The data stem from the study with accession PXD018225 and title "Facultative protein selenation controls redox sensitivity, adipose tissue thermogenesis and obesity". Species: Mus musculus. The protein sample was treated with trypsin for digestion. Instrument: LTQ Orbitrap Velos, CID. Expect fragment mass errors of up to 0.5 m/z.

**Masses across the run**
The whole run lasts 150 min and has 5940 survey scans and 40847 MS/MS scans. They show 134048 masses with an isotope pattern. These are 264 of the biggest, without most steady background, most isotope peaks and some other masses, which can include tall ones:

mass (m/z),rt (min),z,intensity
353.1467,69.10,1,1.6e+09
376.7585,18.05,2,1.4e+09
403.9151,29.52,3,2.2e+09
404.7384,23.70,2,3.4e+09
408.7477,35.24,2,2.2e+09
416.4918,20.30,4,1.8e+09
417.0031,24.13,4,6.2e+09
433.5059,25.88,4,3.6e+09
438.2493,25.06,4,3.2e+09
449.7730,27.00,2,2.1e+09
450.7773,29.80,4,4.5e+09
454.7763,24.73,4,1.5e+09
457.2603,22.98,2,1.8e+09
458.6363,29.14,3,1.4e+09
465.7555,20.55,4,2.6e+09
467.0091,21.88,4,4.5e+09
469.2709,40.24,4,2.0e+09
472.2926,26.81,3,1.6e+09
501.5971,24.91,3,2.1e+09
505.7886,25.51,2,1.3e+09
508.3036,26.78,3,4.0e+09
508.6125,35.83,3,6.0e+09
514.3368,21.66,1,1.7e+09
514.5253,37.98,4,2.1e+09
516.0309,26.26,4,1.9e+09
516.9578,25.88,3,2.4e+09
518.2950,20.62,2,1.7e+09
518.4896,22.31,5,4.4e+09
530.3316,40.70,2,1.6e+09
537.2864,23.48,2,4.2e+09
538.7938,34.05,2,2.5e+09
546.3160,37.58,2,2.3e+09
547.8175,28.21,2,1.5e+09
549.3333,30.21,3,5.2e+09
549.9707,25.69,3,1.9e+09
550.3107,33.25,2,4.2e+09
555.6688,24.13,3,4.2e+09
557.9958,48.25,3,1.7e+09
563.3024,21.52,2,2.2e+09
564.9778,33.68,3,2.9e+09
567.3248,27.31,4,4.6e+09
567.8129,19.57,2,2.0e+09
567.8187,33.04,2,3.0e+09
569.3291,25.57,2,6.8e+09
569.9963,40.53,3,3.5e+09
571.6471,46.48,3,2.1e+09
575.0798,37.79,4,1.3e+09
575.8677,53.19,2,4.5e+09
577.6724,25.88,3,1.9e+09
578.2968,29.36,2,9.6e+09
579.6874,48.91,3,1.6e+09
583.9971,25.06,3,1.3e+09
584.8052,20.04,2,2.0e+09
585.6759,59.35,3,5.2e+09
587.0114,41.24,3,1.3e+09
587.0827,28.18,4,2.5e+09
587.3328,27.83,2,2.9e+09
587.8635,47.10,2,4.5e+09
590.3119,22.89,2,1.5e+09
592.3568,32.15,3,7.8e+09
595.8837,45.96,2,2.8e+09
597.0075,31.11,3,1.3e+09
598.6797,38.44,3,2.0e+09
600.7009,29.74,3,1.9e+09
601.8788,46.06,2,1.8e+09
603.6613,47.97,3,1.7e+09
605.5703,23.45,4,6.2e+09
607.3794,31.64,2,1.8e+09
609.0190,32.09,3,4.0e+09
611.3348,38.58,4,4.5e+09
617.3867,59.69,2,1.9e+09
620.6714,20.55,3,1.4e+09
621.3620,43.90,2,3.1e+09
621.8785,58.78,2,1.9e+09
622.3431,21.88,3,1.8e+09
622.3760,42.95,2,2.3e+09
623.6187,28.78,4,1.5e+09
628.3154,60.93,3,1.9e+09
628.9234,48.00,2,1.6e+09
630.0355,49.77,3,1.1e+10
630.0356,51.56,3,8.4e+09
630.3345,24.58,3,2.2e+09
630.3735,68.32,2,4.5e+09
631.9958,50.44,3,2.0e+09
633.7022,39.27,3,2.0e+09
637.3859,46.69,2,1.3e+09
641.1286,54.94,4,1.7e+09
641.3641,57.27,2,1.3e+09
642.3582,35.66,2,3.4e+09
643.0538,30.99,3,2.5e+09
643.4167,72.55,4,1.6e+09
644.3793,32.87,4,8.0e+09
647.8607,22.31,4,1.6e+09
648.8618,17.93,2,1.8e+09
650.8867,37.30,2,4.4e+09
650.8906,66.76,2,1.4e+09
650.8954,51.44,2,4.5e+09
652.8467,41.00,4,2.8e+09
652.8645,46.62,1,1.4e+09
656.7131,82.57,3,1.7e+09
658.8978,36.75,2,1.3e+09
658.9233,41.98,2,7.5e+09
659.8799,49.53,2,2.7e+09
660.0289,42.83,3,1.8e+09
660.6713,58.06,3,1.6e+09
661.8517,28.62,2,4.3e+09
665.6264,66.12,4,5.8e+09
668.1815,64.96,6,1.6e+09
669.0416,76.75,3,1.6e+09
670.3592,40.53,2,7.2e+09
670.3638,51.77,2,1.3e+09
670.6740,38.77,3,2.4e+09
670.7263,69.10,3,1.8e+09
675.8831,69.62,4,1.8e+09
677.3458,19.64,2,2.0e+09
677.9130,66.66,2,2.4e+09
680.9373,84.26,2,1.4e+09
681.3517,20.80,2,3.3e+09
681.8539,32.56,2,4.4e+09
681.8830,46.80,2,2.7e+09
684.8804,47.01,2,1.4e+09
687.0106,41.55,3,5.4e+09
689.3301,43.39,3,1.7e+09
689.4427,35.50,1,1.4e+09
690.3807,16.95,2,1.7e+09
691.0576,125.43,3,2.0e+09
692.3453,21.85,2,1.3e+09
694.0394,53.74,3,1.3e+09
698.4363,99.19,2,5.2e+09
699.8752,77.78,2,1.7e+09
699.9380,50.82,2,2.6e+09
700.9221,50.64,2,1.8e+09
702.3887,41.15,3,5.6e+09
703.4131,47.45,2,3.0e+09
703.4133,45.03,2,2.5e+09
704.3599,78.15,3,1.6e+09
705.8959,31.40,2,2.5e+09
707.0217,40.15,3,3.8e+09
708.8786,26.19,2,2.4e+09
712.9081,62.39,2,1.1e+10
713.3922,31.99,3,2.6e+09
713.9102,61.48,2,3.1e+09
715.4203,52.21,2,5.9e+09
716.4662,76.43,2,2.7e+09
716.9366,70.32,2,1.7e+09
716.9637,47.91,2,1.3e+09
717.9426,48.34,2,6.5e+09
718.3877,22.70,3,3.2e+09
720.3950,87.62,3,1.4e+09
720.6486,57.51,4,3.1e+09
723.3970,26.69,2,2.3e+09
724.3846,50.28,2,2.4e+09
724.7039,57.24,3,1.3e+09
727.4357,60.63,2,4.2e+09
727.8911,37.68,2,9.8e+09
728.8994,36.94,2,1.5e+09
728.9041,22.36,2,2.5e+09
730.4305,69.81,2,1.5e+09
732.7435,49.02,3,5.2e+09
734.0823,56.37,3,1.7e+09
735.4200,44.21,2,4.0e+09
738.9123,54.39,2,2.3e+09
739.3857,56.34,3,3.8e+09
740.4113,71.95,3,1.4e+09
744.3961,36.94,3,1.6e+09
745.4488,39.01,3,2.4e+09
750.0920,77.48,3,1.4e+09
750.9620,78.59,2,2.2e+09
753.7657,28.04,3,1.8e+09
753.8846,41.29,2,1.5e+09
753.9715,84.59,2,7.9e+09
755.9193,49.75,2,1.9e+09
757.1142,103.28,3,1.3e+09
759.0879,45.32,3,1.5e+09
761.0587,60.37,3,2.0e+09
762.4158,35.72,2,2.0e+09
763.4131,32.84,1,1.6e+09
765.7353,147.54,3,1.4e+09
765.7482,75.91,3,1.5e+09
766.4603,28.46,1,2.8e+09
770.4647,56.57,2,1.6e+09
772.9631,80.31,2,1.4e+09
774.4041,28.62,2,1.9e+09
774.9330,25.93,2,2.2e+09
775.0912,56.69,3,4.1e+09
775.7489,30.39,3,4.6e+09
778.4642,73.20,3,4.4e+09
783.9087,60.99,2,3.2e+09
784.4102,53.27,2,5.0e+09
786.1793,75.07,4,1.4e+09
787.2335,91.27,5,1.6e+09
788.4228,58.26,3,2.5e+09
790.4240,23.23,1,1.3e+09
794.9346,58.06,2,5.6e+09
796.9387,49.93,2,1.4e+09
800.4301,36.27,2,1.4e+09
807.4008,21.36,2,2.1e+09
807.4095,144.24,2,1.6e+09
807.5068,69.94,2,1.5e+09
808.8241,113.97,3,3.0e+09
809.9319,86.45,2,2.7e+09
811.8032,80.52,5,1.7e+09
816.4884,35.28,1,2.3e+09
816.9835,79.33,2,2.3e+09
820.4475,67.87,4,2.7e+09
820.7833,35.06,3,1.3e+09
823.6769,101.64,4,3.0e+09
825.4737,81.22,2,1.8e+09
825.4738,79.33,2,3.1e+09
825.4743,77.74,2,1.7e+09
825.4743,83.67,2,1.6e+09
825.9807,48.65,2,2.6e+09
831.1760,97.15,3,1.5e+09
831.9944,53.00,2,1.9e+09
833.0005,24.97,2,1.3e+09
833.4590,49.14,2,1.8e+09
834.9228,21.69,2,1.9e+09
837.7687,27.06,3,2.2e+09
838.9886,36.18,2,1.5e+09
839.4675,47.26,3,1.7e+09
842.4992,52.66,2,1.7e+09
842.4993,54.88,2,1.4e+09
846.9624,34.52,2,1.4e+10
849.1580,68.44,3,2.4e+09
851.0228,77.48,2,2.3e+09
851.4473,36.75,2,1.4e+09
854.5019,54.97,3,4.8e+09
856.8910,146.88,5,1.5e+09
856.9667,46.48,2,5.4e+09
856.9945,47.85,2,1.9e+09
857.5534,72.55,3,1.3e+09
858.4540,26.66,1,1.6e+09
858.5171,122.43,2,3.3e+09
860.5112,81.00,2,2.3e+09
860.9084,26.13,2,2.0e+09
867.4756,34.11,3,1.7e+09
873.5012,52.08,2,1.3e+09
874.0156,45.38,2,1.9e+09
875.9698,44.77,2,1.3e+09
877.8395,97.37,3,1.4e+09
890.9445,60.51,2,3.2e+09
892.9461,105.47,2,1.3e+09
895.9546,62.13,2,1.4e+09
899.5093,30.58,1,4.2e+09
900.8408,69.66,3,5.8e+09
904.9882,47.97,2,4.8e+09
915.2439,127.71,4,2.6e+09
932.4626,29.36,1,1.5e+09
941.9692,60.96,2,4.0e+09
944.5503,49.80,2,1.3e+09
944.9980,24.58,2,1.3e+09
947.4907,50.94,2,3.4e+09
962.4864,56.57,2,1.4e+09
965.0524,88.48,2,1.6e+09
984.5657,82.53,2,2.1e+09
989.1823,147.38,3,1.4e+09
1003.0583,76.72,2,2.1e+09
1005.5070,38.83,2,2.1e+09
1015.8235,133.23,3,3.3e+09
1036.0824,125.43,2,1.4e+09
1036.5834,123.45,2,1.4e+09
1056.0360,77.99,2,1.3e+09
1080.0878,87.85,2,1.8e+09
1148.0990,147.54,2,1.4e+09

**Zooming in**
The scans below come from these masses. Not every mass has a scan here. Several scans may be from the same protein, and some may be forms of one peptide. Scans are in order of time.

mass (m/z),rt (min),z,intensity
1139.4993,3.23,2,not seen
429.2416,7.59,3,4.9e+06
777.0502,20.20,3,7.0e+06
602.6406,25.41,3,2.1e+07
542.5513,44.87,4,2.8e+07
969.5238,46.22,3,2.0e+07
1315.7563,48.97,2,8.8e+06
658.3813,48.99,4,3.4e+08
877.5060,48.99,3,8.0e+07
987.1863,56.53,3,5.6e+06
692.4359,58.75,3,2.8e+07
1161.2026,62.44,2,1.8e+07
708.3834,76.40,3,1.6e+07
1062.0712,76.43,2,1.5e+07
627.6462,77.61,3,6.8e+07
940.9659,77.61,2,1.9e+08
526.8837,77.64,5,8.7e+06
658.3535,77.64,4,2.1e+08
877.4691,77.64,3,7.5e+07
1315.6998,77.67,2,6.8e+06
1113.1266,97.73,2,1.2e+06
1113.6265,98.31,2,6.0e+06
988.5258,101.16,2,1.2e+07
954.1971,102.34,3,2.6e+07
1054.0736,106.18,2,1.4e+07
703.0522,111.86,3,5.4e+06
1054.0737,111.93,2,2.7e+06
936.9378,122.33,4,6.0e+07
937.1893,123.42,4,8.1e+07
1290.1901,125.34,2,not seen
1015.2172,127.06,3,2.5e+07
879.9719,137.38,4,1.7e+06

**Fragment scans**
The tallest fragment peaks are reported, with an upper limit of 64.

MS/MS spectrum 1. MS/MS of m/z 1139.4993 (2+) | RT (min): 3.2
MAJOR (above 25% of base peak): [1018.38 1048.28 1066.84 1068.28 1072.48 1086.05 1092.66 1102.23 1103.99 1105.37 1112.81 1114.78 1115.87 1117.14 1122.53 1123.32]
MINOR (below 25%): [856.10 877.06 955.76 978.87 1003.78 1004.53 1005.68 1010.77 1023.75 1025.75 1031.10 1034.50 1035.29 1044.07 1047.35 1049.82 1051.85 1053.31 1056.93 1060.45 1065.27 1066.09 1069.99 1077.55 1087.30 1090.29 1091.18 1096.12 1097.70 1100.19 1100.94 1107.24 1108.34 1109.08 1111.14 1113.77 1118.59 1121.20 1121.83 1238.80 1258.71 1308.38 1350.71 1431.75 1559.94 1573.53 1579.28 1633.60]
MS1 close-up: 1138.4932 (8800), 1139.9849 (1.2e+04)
Interpreted peaks: no ion series assigned
Likeliest peptide: unknown

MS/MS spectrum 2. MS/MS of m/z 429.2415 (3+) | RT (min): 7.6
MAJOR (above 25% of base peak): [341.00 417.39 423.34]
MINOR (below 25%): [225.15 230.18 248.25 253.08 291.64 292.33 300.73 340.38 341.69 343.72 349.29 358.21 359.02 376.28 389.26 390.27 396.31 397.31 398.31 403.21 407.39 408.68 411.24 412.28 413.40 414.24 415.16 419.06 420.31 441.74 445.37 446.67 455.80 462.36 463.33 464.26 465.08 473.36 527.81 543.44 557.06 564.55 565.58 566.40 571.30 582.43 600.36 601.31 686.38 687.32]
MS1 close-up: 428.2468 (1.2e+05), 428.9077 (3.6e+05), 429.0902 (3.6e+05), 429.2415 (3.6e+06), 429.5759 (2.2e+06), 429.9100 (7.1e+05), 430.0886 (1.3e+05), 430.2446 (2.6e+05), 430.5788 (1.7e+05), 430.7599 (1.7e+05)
Interpreted peaks:
m/z 300.73: y3++
m/z 343.72: b4++
m/z 376.28: y1+
m/z 403.21: b5-H2O++
m/z 412.28: b5++
m/z 423.34: p-H2O+++
m/z 446.67: b6-H2O++
m/z 455.80: b6++
m/z 463.33: y2+
m/z 464.26: y2+ 13C
m/z 571.30: b3+
m/z 600.36: y3+
m/z 601.31: y3+ 13C
m/z 686.38: b4+
m/z 687.32: b4+ 13C
Likeliest peptide: (+229.16)-GHFDHSK(+229.16) (95%)
From: Surfeit locus protein 1 (Surf1, P09925)

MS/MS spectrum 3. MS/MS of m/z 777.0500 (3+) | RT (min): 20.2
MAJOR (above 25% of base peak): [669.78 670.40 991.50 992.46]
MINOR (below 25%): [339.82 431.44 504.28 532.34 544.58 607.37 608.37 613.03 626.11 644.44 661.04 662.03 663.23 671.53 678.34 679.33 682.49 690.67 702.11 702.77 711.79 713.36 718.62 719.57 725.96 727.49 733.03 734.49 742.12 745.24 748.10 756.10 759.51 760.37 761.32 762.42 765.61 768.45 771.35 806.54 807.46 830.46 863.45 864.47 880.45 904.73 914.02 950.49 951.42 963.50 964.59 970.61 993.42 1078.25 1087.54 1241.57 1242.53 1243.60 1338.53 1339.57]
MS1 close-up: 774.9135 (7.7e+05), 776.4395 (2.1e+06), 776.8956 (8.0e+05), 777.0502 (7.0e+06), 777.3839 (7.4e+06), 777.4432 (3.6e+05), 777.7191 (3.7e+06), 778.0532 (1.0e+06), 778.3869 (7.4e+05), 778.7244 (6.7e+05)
Interpreted peaks:
m/z 504.28: y4+
m/z 607.37: b3+
m/z 608.37: b3+ 13C
m/z 661.04: y12-H2O++
m/z 669.78: y12++
m/z 678.34: b4+
m/z 679.33: b4+ 13C
m/z 762.42: y14++
m/z 806.54: b5+
m/z 807.46: b5+ 13C
m/z 950.49: y8+
m/z 951.42: y8+ 13C
m/z 963.50: a7+
m/z 991.50: b7+
m/z 992.46: b7+ 13C
m/z 1087.54: y9+
m/z 1241.57: y11+
m/z 1242.53: b10+
m/z 1243.60: b10+ 13C
m/z 1338.53: y12+
Likeliest peptide: (+229.16)-ETFAQGQPPGHSETELSER (99%)
From: Phospholipid-transporting ATPase VA (Atp10a, O54827)

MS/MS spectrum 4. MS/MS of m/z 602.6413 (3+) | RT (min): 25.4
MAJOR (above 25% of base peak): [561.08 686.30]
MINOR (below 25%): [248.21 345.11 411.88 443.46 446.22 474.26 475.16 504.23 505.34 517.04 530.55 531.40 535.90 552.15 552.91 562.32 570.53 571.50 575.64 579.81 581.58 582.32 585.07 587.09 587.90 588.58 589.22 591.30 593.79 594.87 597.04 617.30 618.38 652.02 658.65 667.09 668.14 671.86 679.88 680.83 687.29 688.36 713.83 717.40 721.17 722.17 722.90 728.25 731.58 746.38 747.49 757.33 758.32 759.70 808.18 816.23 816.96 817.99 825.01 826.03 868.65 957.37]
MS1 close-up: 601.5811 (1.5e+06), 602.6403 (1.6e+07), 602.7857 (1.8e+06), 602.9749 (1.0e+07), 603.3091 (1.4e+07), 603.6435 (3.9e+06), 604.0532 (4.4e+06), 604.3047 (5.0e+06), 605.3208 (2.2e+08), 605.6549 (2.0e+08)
Interpreted peaks:
m/z 345.11: b1+
m/z 446.22: a2+
m/z 474.26: b2+
m/z 475.16: b2+ 13C
m/z 504.23: y5+
m/z 505.34: y5+ 13C
m/z 561.08: y10++
m/z 597.04: p-H2O+++
m/z 617.30: y6+
m/z 618.38: y6+ 13C
m/z 652.02: b9++
m/z 667.09: y12++
m/z 686.30: b4+
m/z 687.29: b4+ 13C
m/z 731.58: y13++
m/z 746.38: y7+
m/z 757.33: b5+
m/z 758.32: b5+ 13C
Likeliest peptide: (+229.16)-DEPDAFRELGTGNR (99%)
From: Prolyl 4-hydroxylase subunit alpha-1 (P4ha1, Q60715)

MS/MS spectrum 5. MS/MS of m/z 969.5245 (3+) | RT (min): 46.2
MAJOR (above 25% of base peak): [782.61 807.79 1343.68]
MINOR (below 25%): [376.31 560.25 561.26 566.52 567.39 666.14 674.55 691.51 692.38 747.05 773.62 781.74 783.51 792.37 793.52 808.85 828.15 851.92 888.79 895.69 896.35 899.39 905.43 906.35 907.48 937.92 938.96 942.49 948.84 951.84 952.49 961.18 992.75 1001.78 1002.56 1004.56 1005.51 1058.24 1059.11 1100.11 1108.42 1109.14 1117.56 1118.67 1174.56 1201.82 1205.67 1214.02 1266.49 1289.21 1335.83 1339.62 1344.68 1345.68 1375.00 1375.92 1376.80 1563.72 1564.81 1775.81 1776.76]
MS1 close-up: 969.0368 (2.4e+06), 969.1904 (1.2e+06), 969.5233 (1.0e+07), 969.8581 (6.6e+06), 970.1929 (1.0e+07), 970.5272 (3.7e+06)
Interpreted peaks:
m/z 376.31: y1+
m/z 560.25: b3+
m/z 561.26: b3+ 13C
m/z 566.52: b6++
m/z 674.55: b8++
m/z 782.61: b10++
m/z 792.37: y5+
m/z 793.52: y5+ 13C
m/z 888.79: y14++
m/z 895.69: b12++
m/z 905.43: y6+
m/z 906.35: y6+ 13C
m/z 937.92: y15-NH3++
m/z 951.84: b13++
m/z 1001.78: b14++
m/z 1004.56: y7+
m/z 1005.51: y7+ 13C
m/z 1058.24: b15++
m/z 1117.56: y8+
m/z 1118.67: y8+ 13C
m/z 1174.56: y17++
m/z 1343.68: y10+
m/z 1344.68: y10+ 13C
m/z 1563.72: b10+
m/z 1564.81: b10+ 13C
m/z 1775.81: y14+
m/z 1776.76: y14+ 13C
Likeliest peptide: (+229.16)-TNDVK(+229.16)DSETDPELVITGEEK(+229.16) (99%)
From: Transport and Golgi organization protein 1 homolog (Mia3, Q8BI84)

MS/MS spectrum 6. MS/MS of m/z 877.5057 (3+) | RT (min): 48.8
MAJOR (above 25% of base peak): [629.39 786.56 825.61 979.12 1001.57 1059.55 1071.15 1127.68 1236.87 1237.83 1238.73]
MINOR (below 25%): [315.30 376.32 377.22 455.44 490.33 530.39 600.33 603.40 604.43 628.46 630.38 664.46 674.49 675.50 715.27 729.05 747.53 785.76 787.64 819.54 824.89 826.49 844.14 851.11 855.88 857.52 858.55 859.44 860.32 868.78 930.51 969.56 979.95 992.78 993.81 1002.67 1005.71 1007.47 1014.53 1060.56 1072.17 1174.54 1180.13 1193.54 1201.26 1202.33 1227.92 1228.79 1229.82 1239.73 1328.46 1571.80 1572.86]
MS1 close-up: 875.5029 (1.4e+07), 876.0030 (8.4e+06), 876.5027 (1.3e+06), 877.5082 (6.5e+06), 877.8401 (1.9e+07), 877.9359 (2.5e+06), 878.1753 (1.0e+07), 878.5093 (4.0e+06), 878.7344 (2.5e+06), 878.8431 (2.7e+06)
Interpreted peaks:
m/z 315.30: y3++
m/z 377.22: b1+
m/z 490.33: b2+
m/z 530.39: y6++
m/z 600.33: b7++
m/z 603.40: b3+
m/z 604.43: b3+ 13C
m/z 629.39: y3+
m/z 630.38: y3+ 13C
m/z 664.46: b8++
m/z 674.49: b4+
m/z 675.50: b4+ 13C
m/z 729.05: b9++
m/z 786.56: b10++
m/z 851.11: b11++
m/z 930.51: y5+
m/z 979.12: y12++
m/z 1001.57: b13++
m/z 1005.71: y13-H2O++
m/z 1014.53: y13++
m/z 1059.55: y6+
m/z 1060.56: y6+ 13C
m/z 1071.15: y14++
m/z 1127.68: y15++
m/z 1174.54: y7+
m/z 1180.13: b14++
m/z 1228.79: b15++
m/z 1571.80: b10+
m/z 1572.86: b10+ 13C
Likeliest peptide: (+229.16)-FILAPAK(+229.16)QEDEWDK(+229.16)PR (99%)
From: Prolyl 4-hydroxylase subunit alpha-1 (P4ha1, Q60715)

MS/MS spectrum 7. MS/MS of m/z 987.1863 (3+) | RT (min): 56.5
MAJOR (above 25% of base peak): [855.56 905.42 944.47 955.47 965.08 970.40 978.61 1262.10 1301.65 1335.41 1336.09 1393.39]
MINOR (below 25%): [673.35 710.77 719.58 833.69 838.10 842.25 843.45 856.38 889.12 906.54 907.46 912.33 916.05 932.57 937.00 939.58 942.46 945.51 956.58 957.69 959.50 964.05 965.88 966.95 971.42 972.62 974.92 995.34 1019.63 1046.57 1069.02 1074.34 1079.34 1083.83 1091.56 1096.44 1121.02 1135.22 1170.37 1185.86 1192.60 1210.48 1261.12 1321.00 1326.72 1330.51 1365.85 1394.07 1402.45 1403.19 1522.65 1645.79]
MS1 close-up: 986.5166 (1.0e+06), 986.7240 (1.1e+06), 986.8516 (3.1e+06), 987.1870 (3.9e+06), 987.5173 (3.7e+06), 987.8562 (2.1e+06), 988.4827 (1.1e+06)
Interpreted peaks:
m/z 673.35: b4-H2O+
m/z 719.58: b12++ or y7+
m/z 838.10: b15-H2O++
m/z 855.56: y17++
m/z 905.42: y9+
m/z 906.54: y9+ 13C
m/z 932.57: y19++
m/z 1170.37: b21++
m/z 1192.60: b9+
m/z 1261.12: y25++
m/z 1335.41: b25++
Likeliest peptide: (+229.16)-AHPRPPLPPGTSPASTFLGEVASGDDR as its M+1 isotope (25%) / something unlisted (75%)
From: Phosphatidylinositol 3,4,5-trisphosphate 5-phosphatase 2 (Inppl1, Q6P549), if the peptide is right

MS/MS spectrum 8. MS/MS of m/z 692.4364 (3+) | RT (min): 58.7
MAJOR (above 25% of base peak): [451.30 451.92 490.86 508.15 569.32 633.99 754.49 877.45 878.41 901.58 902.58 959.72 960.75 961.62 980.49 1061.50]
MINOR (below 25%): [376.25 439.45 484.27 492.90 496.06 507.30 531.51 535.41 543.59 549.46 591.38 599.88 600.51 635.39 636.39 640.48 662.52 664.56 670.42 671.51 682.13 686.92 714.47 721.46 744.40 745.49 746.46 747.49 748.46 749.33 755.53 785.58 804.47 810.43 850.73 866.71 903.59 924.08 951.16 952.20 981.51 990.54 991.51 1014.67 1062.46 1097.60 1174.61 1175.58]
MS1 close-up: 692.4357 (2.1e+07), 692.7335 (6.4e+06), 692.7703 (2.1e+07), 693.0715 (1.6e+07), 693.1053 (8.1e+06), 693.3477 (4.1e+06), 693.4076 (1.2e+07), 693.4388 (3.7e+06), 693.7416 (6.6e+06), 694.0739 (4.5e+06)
Interpreted peaks:
m/z 376.25: y1+
m/z 451.30: y4++
m/z 496.06: b6++
m/z 507.30: b2+
m/z 531.51: b7++
m/z 543.59: y6++
m/z 599.88: y7++
m/z 635.39: b3+
m/z 664.56: y8++
m/z 721.46: y9++
m/z 748.46: b4+
m/z 749.33: b4+ 13C
m/z 804.47: y3+
m/z 850.73: b11++
m/z 866.71: y11++
m/z 877.45: b5+
m/z 901.58: y4+
m/z 902.58: y4+ 13C
m/z 990.54: b6+
m/z 991.51: b6+ 13C
m/z 1014.67: y5+
m/z 1061.50: b7+
m/z 1062.46: b7+ 13C
m/z 1174.61: b8+
Likeliest peptide: (+229.16)-NYQLELALPAK(+229.16)K(+229.16) (99%)
From: Antiviral innate immune response receptor RIG-I (Rigi, Q6Q899)

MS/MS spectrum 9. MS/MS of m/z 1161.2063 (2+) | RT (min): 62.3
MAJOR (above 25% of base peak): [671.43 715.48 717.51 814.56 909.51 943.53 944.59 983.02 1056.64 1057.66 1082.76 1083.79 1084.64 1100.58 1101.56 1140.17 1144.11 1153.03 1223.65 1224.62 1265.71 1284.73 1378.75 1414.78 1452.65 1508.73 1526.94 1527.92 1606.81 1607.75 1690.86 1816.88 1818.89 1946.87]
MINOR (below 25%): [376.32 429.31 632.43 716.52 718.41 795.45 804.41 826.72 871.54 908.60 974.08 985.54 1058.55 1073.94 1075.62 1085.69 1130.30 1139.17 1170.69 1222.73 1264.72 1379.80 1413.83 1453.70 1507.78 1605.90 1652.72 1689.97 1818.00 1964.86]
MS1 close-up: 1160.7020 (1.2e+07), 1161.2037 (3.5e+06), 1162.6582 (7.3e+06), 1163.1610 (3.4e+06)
Interpreted peaks:
m/z 376.32: y1+
m/z 632.43: y3+
m/z 715.48: b2+
m/z 795.45: y4+
m/z 804.41: y11++
m/z 814.56: b3+
m/z 908.60: y5+
m/z 909.51: b11++
m/z 943.53: b4+
m/z 983.02: y12++
m/z 1056.64: b5+
m/z 1265.71: y8+
m/z 1284.73: b7+
m/z 1378.75: y9+
m/z 1379.80: y9+ 13C
m/z 1413.83: b8+
m/z 1507.78: y10+
m/z 1526.94: b9+
m/z 1527.92: b9+ 13C
m/z 1606.81: y11+
m/z 1607.75: y11+ 13C
m/z 1689.97: b10+
Likeliest peptide: (+229.16)-QK(+229.16)VEILN(+0.98)ELYQQK(+229.16) (90%)
From: Transport and Golgi organization protein 1 homolog (Mia3, Q8BI84)

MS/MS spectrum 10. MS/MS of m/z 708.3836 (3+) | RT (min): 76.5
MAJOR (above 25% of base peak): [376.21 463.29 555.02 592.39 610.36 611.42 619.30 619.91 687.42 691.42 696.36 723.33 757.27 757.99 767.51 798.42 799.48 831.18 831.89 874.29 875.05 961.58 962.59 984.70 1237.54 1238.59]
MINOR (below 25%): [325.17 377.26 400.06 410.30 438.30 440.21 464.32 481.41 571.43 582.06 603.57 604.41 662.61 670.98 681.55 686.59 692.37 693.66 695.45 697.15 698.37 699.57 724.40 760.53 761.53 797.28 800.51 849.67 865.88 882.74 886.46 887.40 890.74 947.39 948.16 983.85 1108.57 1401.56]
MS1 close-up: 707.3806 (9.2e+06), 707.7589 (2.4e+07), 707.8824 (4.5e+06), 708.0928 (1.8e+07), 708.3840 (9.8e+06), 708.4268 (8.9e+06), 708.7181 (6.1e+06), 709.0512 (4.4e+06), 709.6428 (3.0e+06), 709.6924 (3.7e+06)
Interpreted peaks:
m/z 376.21: y1+
m/z 377.26: y1+ 13C
m/z 463.29: y2+
m/z 464.32: y2+ 13C
m/z 481.41: b7++
m/z 555.02: b8++
m/z 582.06: y7++
m/z 610.36: y3+
m/z 611.42: y3+ 13C
m/z 619.30: b9++
m/z 723.33: y4+
m/z 724.40: y4+ 13C
m/z 757.27: b11++
m/z 760.53: y10-H2O++
m/z 798.42: b6+
m/z 799.48: b6+ 13C
m/z 831.18: b12++
m/z 874.29: b13++
m/z 886.46: y5+
m/z 961.58: b7+
m/z 962.59: b7+ 13C
m/z 1108.57: b8+
m/z 1237.54: b9+
m/z 1238.59: b9+ 13C
Likeliest peptide: (+229.16)-ANGNLVYFEYIM(+15.99)SK(+229.16) (99%)
From: Prolyl 4-hydroxylase subunit alpha-1 (P4ha1, Q60715)

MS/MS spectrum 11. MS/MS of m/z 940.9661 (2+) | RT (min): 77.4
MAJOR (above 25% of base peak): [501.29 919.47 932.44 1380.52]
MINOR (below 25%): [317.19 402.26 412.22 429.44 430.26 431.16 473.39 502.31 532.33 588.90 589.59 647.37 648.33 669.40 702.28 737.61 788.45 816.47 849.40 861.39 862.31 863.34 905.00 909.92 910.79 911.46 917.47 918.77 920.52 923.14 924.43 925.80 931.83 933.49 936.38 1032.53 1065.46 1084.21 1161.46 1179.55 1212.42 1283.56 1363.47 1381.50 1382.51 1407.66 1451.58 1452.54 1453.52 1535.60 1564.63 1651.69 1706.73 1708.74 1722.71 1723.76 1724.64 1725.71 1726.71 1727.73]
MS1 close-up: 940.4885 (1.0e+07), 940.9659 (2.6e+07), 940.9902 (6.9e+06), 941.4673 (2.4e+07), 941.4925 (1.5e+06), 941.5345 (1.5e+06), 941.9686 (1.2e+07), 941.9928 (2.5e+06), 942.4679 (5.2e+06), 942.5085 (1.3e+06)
Interpreted peaks:
m/z 317.19: b1+
m/z 402.26: a2+
m/z 412.22: b2-H2O+
m/z 430.26: b2+
m/z 431.16: b2+ 13C
m/z 473.39: a3+
m/z 501.29: b3+
m/z 502.31: b3+ 13C
m/z 669.40: b5+
m/z 702.28: y5+
m/z 788.45: a6+
m/z 816.47: b6+
m/z 849.40: y6+
m/z 917.47: a7+
m/z 936.38: y7+
m/z 1032.53: b8+
m/z 1065.46: y8+
m/z 1179.55: b9+
m/z 1212.42: y9+
m/z 1283.56: y10+
m/z 1363.47: y11-NH3+
m/z 1380.52: y11+
m/z 1381.50: y11+ 13C
m/z 1407.66: b10+
m/z 1451.58: y12+
m/z 1452.54: y12+ 13C
m/z 1535.60: b11+
m/z 1564.63: y13+
m/z 1706.73: b13+
Likeliest peptide: (+229.16)-SLAPAFESFC(+125.05)QGNR (99%)
From: D-glutamate cyclase, mitochondrial (Dglucy, Q8BH86)

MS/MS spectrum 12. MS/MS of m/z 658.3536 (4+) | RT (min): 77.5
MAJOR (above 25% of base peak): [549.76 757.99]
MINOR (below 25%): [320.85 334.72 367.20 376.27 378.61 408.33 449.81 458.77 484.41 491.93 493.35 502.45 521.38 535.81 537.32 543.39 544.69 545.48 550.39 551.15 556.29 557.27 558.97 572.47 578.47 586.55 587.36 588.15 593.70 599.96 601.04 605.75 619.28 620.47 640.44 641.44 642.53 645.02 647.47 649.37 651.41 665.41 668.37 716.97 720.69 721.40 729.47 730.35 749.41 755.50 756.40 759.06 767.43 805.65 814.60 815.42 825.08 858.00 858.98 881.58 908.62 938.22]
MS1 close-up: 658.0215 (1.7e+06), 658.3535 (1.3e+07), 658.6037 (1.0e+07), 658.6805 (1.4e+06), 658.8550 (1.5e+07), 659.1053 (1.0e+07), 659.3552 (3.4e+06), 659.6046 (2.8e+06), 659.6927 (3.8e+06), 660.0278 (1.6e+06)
Interpreted peaks:
m/z 367.20: b1+
m/z 376.27: y1+
m/z 493.35: a3+
m/z 502.45: b7++
m/z 521.38: b3+
m/z 549.76: y7++ or b8-H2O++
m/z 558.97: b8++
m/z 587.36: b9++
m/z 599.96: y8++
m/z 619.28: y3+
m/z 668.37: b4+
m/z 716.97: b11++
m/z 729.47: y10++
m/z 755.50: y18+++
m/z 757.99: y11++
m/z 814.60: y12++
m/z 858.00: y13++
m/z 908.62: y14++
Likeliest peptide: (+229.16)-HPGFFTSIGQMTDLIHNEK(+229.16) (99%)
From: Prolyl 4-hydroxylase subunit alpha-1 (P4ha1, Q60715)

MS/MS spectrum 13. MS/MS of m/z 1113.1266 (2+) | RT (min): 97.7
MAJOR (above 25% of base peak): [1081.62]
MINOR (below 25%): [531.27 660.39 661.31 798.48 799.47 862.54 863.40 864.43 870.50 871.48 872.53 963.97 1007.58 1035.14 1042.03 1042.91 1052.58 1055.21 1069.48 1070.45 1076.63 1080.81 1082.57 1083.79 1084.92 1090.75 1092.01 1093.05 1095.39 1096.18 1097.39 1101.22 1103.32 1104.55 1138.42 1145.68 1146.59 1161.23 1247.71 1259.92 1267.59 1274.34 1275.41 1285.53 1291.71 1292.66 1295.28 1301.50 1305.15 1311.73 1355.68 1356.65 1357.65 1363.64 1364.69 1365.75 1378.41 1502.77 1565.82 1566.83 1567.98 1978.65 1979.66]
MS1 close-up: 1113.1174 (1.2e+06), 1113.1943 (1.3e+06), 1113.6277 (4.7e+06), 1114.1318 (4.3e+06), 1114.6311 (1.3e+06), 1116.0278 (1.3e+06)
Interpreted peaks:
m/z 531.27: b3+
m/z 660.39: b4+
m/z 661.31: b4+ 13C
m/z 862.54: y5+
m/z 863.40: y5+ 13C
m/z 870.50: b6+
m/z 1052.58: a8+
m/z 1080.81: b8+
m/z 1145.68: y8+
m/z 1355.68: y10+
m/z 1363.64: b11+
m/z 1565.82: y12+
Likeliest peptide: (+229.16)-VMAEPIPLPADPM(+15.99)ELK(+229.16) (90%)
From: Surfeit locus protein 1 (Surf1, P09925)

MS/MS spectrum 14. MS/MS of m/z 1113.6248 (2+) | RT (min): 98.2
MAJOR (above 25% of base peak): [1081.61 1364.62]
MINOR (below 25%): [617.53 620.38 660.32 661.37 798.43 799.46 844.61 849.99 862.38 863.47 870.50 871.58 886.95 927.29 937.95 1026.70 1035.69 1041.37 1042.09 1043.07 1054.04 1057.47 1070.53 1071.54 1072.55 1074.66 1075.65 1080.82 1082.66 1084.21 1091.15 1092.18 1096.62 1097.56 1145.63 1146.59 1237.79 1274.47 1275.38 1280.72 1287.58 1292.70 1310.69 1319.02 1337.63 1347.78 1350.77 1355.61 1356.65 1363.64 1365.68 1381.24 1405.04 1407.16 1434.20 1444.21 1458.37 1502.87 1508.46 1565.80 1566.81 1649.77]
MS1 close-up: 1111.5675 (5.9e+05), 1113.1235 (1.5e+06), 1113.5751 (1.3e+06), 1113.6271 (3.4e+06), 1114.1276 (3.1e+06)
Interpreted peaks:
m/z 660.32: b4+
m/z 862.38: y5+
m/z 863.47: y5+ 13C
m/z 870.50: b6+
m/z 871.58: b6+ 13C
m/z 1080.82: b8+
m/z 1145.63: y8+
m/z 1337.63: y10-H2O+
m/z 1355.61: y10+
m/z 1363.64: b11+
m/z 1565.80: y12+
Likeliest peptide: (+229.16)-VMAEPIPLPADPM(+15.99)ELK(+229.16) as its M+1 isotope (45%) / (+229.16)-VMAEPIPLPADP(+15.99)MELK(+229.16) as its M+1 isotope (5%) / something unlisted (50%)
From: Surfeit locus protein 1 (Surf1, P09925), if the peptide is right

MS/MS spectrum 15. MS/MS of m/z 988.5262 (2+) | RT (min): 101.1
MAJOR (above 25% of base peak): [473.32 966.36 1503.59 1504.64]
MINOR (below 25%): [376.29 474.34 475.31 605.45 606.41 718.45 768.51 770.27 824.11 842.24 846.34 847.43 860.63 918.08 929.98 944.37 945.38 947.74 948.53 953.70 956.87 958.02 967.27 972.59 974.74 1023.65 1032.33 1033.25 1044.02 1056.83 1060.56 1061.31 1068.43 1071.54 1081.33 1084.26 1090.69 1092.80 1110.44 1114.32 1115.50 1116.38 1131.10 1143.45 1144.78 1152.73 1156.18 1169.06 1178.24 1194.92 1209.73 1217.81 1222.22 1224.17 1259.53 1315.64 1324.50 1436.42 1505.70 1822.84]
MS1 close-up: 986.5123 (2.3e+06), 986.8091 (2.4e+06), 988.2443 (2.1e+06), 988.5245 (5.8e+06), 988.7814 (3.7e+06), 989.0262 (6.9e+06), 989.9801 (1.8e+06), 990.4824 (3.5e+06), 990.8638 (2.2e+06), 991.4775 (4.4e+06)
Interpreted peaks:
m/z 376.29: y1+
m/z 473.32: y2+
m/z 474.34: y2+ 13C
m/z 605.45: b3+
m/z 718.45: b4+
m/z 846.34: b5+
m/z 944.37: y5+
m/z 945.38: y5+ 13C
m/z 1032.33: b6+
m/z 1503.59: b9+
Likeliest peptide: (+229.16)-DLFIQWC(+125.05)QDPK(+229.16) (99%)
From: Cleavage and polyadenylation specificity factor subunit 2 (Cpsf2, O35218)

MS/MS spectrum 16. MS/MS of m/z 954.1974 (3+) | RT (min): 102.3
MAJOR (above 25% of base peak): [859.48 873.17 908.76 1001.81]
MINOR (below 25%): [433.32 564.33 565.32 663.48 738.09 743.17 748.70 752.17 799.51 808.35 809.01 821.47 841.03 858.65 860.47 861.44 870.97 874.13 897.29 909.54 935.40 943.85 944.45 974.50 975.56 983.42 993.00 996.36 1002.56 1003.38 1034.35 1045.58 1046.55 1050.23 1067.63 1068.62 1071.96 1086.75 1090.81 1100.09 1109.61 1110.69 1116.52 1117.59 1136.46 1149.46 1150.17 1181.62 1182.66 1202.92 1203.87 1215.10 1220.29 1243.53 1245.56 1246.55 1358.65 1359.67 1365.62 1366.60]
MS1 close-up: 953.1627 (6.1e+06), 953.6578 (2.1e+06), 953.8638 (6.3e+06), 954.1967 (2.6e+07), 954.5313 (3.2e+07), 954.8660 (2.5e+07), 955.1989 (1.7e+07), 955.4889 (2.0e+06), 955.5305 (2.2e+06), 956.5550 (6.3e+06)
Interpreted peaks: no ion series assigned
Likeliest peptide: no peptide assigned

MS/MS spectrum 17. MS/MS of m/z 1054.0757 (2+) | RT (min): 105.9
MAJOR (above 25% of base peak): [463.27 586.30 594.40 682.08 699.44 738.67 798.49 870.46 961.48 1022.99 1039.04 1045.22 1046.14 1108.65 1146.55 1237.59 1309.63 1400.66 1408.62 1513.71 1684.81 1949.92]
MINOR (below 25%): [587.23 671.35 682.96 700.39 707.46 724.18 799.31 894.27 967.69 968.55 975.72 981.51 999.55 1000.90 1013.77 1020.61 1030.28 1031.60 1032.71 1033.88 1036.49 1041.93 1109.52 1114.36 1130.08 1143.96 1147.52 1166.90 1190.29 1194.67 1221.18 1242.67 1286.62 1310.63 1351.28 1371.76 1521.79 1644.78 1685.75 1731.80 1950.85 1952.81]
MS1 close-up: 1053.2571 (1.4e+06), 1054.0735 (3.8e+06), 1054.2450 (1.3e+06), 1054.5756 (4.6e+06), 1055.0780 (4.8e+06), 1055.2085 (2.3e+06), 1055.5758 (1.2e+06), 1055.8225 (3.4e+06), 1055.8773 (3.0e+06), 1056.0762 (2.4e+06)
Relative to scan 10, the neutral mass is about 15.99 Da lighter. Recurring here: that scan's b6+, b7+, b8+, b9+ and y2+. Shifted by that mass: scan 10's y3+ to 594.40, y4+ to 707.46, y5+ to 870.46.
Interpreted peaks:
m/z 463.27: y2+
m/z 586.30: b4+
m/z 587.23: b4+ 13C
m/z 594.40: y3+
m/z 671.35: a5+
m/z 699.44: b5+
m/z 700.39: b5+ 13C
m/z 707.46: y4+
m/z 798.49: b6+
m/z 799.31: b6+ 13C
m/z 870.46: y5+
m/z 961.48: b7+
m/z 981.51: y6-H2O+
m/z 999.55: y6+
m/z 1045.22: p-H2O++
m/z 1108.65: b8+
m/z 1109.52: b8+ 13C
m/z 1146.55: y7+
m/z 1147.52: y7+ 13C
m/z 1237.59: b9+
m/z 1309.63: y8+
m/z 1310.63: y8+ 13C
m/z 1400.66: b10+
m/z 1408.62: y9+
m/z 1513.71: b11+
m/z 1521.79: y10+
m/z 1644.78: b12+
m/z 1731.80: b13+
Likeliest peptide: (+229.16)-ANGNLVYFEYIMSK(+229.16) (99%)
From: Prolyl 4-hydroxylase subunit alpha-1 (P4ha1, Q60715)

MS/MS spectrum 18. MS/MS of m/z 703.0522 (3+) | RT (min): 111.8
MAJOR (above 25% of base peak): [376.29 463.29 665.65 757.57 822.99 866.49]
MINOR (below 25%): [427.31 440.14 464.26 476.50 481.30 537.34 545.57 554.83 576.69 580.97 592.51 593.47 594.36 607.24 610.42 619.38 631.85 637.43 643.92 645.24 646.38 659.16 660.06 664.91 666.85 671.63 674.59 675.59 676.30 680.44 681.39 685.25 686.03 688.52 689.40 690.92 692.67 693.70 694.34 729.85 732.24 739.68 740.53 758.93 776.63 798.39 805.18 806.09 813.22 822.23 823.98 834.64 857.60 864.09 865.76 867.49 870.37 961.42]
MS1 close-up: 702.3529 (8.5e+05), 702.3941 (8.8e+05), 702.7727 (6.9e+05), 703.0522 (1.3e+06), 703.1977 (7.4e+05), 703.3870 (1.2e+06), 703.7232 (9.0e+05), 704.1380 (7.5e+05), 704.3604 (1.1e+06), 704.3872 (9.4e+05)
The same neutral mass as scan 17, in a different charge state, but 6 min later. Shared peaks include that scan's b6+, b7+, y2+ and y3+.
Interpreted peaks:
m/z 376.29: y1+
m/z 463.29: y2+
m/z 464.26: y2+ 13C
m/z 481.30: b7++
m/z 554.83: b8++
m/z 594.36: y3+
m/z 619.38: b9++
m/z 646.38: y8-H2O++
m/z 681.39: b5-H2O+
m/z 689.40: y4-H2O+
m/z 757.57: b11++
m/z 798.39: b6+
m/z 822.99: b12++
m/z 866.49: b13++
m/z 961.42: b7+
Likeliest peptide: (+229.16)-ANGNLVYFEYIMSK(+229.16) (90%)
From: Prolyl 4-hydroxylase subunit alpha-1 (P4ha1, Q60715)

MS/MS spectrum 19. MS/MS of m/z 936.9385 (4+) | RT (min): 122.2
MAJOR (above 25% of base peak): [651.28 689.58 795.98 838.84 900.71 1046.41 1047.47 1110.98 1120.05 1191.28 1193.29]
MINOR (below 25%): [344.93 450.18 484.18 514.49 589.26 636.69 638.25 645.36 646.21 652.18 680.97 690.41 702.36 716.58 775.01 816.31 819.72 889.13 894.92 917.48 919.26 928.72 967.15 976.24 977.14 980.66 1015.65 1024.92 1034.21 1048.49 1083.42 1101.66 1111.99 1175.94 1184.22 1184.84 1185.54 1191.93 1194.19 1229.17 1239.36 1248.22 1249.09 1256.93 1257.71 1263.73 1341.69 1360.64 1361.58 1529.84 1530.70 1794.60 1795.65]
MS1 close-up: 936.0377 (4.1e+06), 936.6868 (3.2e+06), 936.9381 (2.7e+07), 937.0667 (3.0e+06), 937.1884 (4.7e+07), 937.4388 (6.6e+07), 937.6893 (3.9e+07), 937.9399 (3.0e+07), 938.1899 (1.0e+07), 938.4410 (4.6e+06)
Interpreted peaks:
m/z 344.93: y5++
m/z 589.26: b2+
m/z 651.28: y16+++
m/z 680.97: b9++
m/z 689.58: y17+++
m/z 702.36: b3+
m/z 795.98: y20+++
m/z 816.31: b4+
m/z 819.72: y21+++
m/z 838.84: y22+++
m/z 900.71: y23+++
m/z 917.48: b5+
m/z 967.15: y16-H2O++
m/z 976.24: y16++
m/z 977.14: y25+++
m/z 1046.41: b6+
m/z 1047.47: b6+ 13C
m/z 1110.98: y19-H2O++ or y19-NH3++
m/z 1184.22: y20-H2O++
m/z 1191.28: b28+++
m/z 1193.29: y20++
m/z 1248.22: y22-H2O++
m/z 1256.93: y22++
m/z 1360.64: b9+
m/z 1794.60: b13+
Likeliest peptide: (+229.16)-MC(+125.05)INTEWGAFGDDGSLEDIRTEFDRELDR (90%)
From: Hexokinase-1 (Hk1, P17710)

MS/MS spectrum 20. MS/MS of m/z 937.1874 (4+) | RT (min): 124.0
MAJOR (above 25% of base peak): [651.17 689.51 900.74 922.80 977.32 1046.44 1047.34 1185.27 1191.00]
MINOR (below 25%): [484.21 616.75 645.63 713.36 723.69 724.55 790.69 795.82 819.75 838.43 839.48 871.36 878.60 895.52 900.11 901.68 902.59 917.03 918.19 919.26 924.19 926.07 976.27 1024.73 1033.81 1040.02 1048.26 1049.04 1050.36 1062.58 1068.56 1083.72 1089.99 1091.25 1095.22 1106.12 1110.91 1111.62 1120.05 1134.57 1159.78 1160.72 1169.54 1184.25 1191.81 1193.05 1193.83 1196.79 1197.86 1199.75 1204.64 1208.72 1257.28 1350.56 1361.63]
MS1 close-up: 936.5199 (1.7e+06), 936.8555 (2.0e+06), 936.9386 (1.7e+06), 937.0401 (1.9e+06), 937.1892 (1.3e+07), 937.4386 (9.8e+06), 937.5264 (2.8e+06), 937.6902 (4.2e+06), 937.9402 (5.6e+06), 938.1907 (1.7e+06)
Interpreted peaks:
m/z 651.17: y16+++
m/z 900.74: y23+++
m/z 976.27: y16++
m/z 1033.81: y17++
m/z 1046.44: b6+
m/z 1047.34: b6+ 13C
m/z 1091.25: y18++ or b17++
m/z 1191.00: b28+++
m/z 1257.28: y22++
Likeliest peptide: (+229.16)-MC(+125.05)INTEWGAFGDDGSLEDIRTEFDRELDR as its M+1 isotope (50%) / something unlisted (50%)
From: Hexokinase-1 (Hk1, P17710), if the peptide is right

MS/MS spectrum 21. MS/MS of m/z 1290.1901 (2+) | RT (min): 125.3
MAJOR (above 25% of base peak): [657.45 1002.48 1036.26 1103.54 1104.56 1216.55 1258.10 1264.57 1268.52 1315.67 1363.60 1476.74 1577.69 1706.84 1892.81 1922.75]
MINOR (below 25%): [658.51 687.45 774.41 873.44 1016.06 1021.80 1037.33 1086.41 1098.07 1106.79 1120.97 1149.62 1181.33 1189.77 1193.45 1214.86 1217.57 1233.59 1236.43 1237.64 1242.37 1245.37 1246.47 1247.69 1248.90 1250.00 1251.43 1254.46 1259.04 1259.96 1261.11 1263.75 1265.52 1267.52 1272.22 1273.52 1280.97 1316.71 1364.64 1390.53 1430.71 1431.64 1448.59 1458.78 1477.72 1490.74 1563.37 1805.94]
Interpreted peaks:
m/z 657.45: y6+
m/z 687.45: b4+
m/z 774.41: b5+
m/z 873.44: b6+
m/z 1002.48: b7+
m/z 1103.54: y10+
m/z 1104.56: y10+ 13C
m/z 1149.62: b8+
m/z 1216.55: y11+
m/z 1217.57: y11+ 13C
m/z 1246.47: b9-H2O+
m/z 1264.57: b9+
m/z 1265.52: b9+ 13C
m/z 1315.67: y12+
m/z 1316.71: y12+ 13C
m/z 1363.60: b10+
m/z 1364.64: b10+ 13C
m/z 1430.71: y13+
m/z 1431.64: y13+ 13C
m/z 1458.78: b11-H2O+
m/z 1476.74: b11+
m/z 1477.72: b11+ 13C
m/z 1577.69: y14+
m/z 1706.84: y15+
m/z 1805.94: y16+
m/z 1892.81: y17+
Likeliest peptide: (+229.16)-TLNESVEFDVLPAYDALGQLR (90%)
From: 2'-5'-oligoadenylate synthase 2 (Oas2, E9Q9A9)

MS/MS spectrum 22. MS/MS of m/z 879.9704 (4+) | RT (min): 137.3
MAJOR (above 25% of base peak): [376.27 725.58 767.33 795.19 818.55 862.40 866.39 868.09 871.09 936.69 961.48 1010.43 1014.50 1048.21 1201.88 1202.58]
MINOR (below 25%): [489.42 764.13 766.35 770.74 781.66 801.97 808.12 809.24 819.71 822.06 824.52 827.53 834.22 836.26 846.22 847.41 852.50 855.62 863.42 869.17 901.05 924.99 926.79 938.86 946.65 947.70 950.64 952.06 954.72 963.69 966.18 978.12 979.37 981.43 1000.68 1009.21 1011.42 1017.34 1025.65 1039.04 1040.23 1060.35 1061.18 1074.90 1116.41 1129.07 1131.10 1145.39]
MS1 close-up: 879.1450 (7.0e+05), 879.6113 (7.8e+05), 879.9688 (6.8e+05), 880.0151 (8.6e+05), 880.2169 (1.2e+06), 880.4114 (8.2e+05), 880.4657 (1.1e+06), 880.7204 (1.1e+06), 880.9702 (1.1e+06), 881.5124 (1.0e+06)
Interpreted peaks:
m/z 376.27: y1+
m/z 489.42: y2+
m/z 1000.68: y13++
m/z 1202.58: b18++
Likeliest peptide: (+229.16)-EITENLMATGDLDQDGK(+229.16)ISFDEFIK(+229.16) (65%) / something unlisted (35%)
From: Plastin-2 (Lcp1, Q61233), if the peptide is right

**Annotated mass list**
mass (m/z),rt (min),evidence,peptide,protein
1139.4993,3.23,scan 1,unknown,-
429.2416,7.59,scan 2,(+229.16)-GHFDHSK(+229.16),Surf1
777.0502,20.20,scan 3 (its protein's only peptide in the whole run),(+229.16)-ETFAQGQPPGHSETELSER,Atp10a (rests on one peptide)
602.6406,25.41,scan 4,(+229.16)-DEPDAFRELGTGNR,P4ha1
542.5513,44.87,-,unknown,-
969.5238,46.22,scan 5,(+229.16)-TNDVK(+229.16)DSETDPELVITGEEK(+229.16),Mia3
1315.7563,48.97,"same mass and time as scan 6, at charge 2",(+229.16)-FILAPAK(+229.16)QEDEWDK(+229.16)PR,P4ha1
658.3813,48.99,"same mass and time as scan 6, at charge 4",(+229.16)-FILAPAK(+229.16)QEDEWDK(+229.16)PR,P4ha1
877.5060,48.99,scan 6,(+229.16)-FILAPAK(+229.16)QEDEWDK(+229.16)PR,P4ha1
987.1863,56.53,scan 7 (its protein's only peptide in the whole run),(+229.16)-AHPRPPLPPGTSPASTFLGEVASGDDR as its M+1 isotope (only a guess),"Inppl1, if the peptide is right (rests on one peptide)"
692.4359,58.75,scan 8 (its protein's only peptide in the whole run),(+229.16)-NYQLELALPAK(+229.16)K(+229.16),Rigi (rests on one peptide)
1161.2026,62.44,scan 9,(+229.16)-QK(+229.16)VEILN(+0.98)ELYQQK(+229.16),Mia3
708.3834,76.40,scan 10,(+229.16)-ANGNLVYFEYIM(+15.99)SK(+229.16),P4ha1
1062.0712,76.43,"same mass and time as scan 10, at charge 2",(+229.16)-ANGNLVYFEYIM(+15.99)SK(+229.16),P4ha1
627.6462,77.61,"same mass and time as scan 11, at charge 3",(+229.16)-SLAPAFESFC(+125.05)QGNR,Dglucy
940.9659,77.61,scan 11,(+229.16)-SLAPAFESFC(+125.05)QGNR,Dglucy
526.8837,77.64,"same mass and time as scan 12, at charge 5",(+229.16)-HPGFFTSIGQMTDLIHNEK(+229.16),P4ha1
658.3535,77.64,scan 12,(+229.16)-HPGFFTSIGQMTDLIHNEK(+229.16),P4ha1
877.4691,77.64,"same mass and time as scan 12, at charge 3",(+229.16)-HPGFFTSIGQMTDLIHNEK(+229.16),P4ha1
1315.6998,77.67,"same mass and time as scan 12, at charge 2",(+229.16)-HPGFFTSIGQMTDLIHNEK(+229.16),P4ha1
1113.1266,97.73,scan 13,(+229.16)-VMAEPIPLPADPM(+15.99)ELK(+229.16),Surf1
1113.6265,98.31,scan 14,(+229.16)-VMAEPIPLPADPM(+15.99)ELK(+229.16) as its M+1 isotope (only a guess),"Surf1, if the peptide is right"
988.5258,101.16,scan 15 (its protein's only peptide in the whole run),(+229.16)-DLFIQWC(+125.05)QDPK(+229.16),Cpsf2 (rests on one peptide)
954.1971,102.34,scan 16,unknown,-
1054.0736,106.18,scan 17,(+229.16)-ANGNLVYFEYIMSK(+229.16),P4ha1
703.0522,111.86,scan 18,(+229.16)-ANGNLVYFEYIMSK(+229.16),P4ha1
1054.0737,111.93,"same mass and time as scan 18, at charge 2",(+229.16)-ANGNLVYFEYIMSK(+229.16),P4ha1
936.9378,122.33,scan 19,(+229.16)-MC(+125.05)INTEWGAFGDDGSLEDIRTEFDRELDR,Hk1
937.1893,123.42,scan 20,(+229.16)-MC(+125.05)INTEWGAFGDDGSLEDIRTEFDRELDR as its M+1 isotope (only a guess),"Hk1, if the peptide is right"
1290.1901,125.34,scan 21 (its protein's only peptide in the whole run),(+229.16)-TLNESVEFDVLPAYDALGQLR,Oas2 (rests on one peptide)
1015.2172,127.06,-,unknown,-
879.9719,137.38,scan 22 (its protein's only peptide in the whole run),(+229.16)-EITENLMATGDLDQDGK(+229.16)ISFDEFIK(+229.16) (uncertain),"Lcp1, if the peptide is right (rests on one peptide)"

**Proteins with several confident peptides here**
- Scans 2 and 13: 2 peptides of Surfeit locus protein 1 (Surf1, P09925). These scans cover residues 105-120 and 131-137 of its 306 residues. Scan 14 may belong here too.
- Scans 4, 6, 10, 12, 17 and 18: 4 peptides of Prolyl 4-hydroxylase subunit alpha-1 (P4ha1, Q60715). These scans cover residues 18-36, 241-254, 321-336 and 436-449 of its 534 residues.
- Scans 5 and 9: 2 peptides of Transport and Golgi organization protein 1 homolog (Mia3, Q8BI84). These scans cover residues 435-454 and 1545-1557 of its 1930 residues.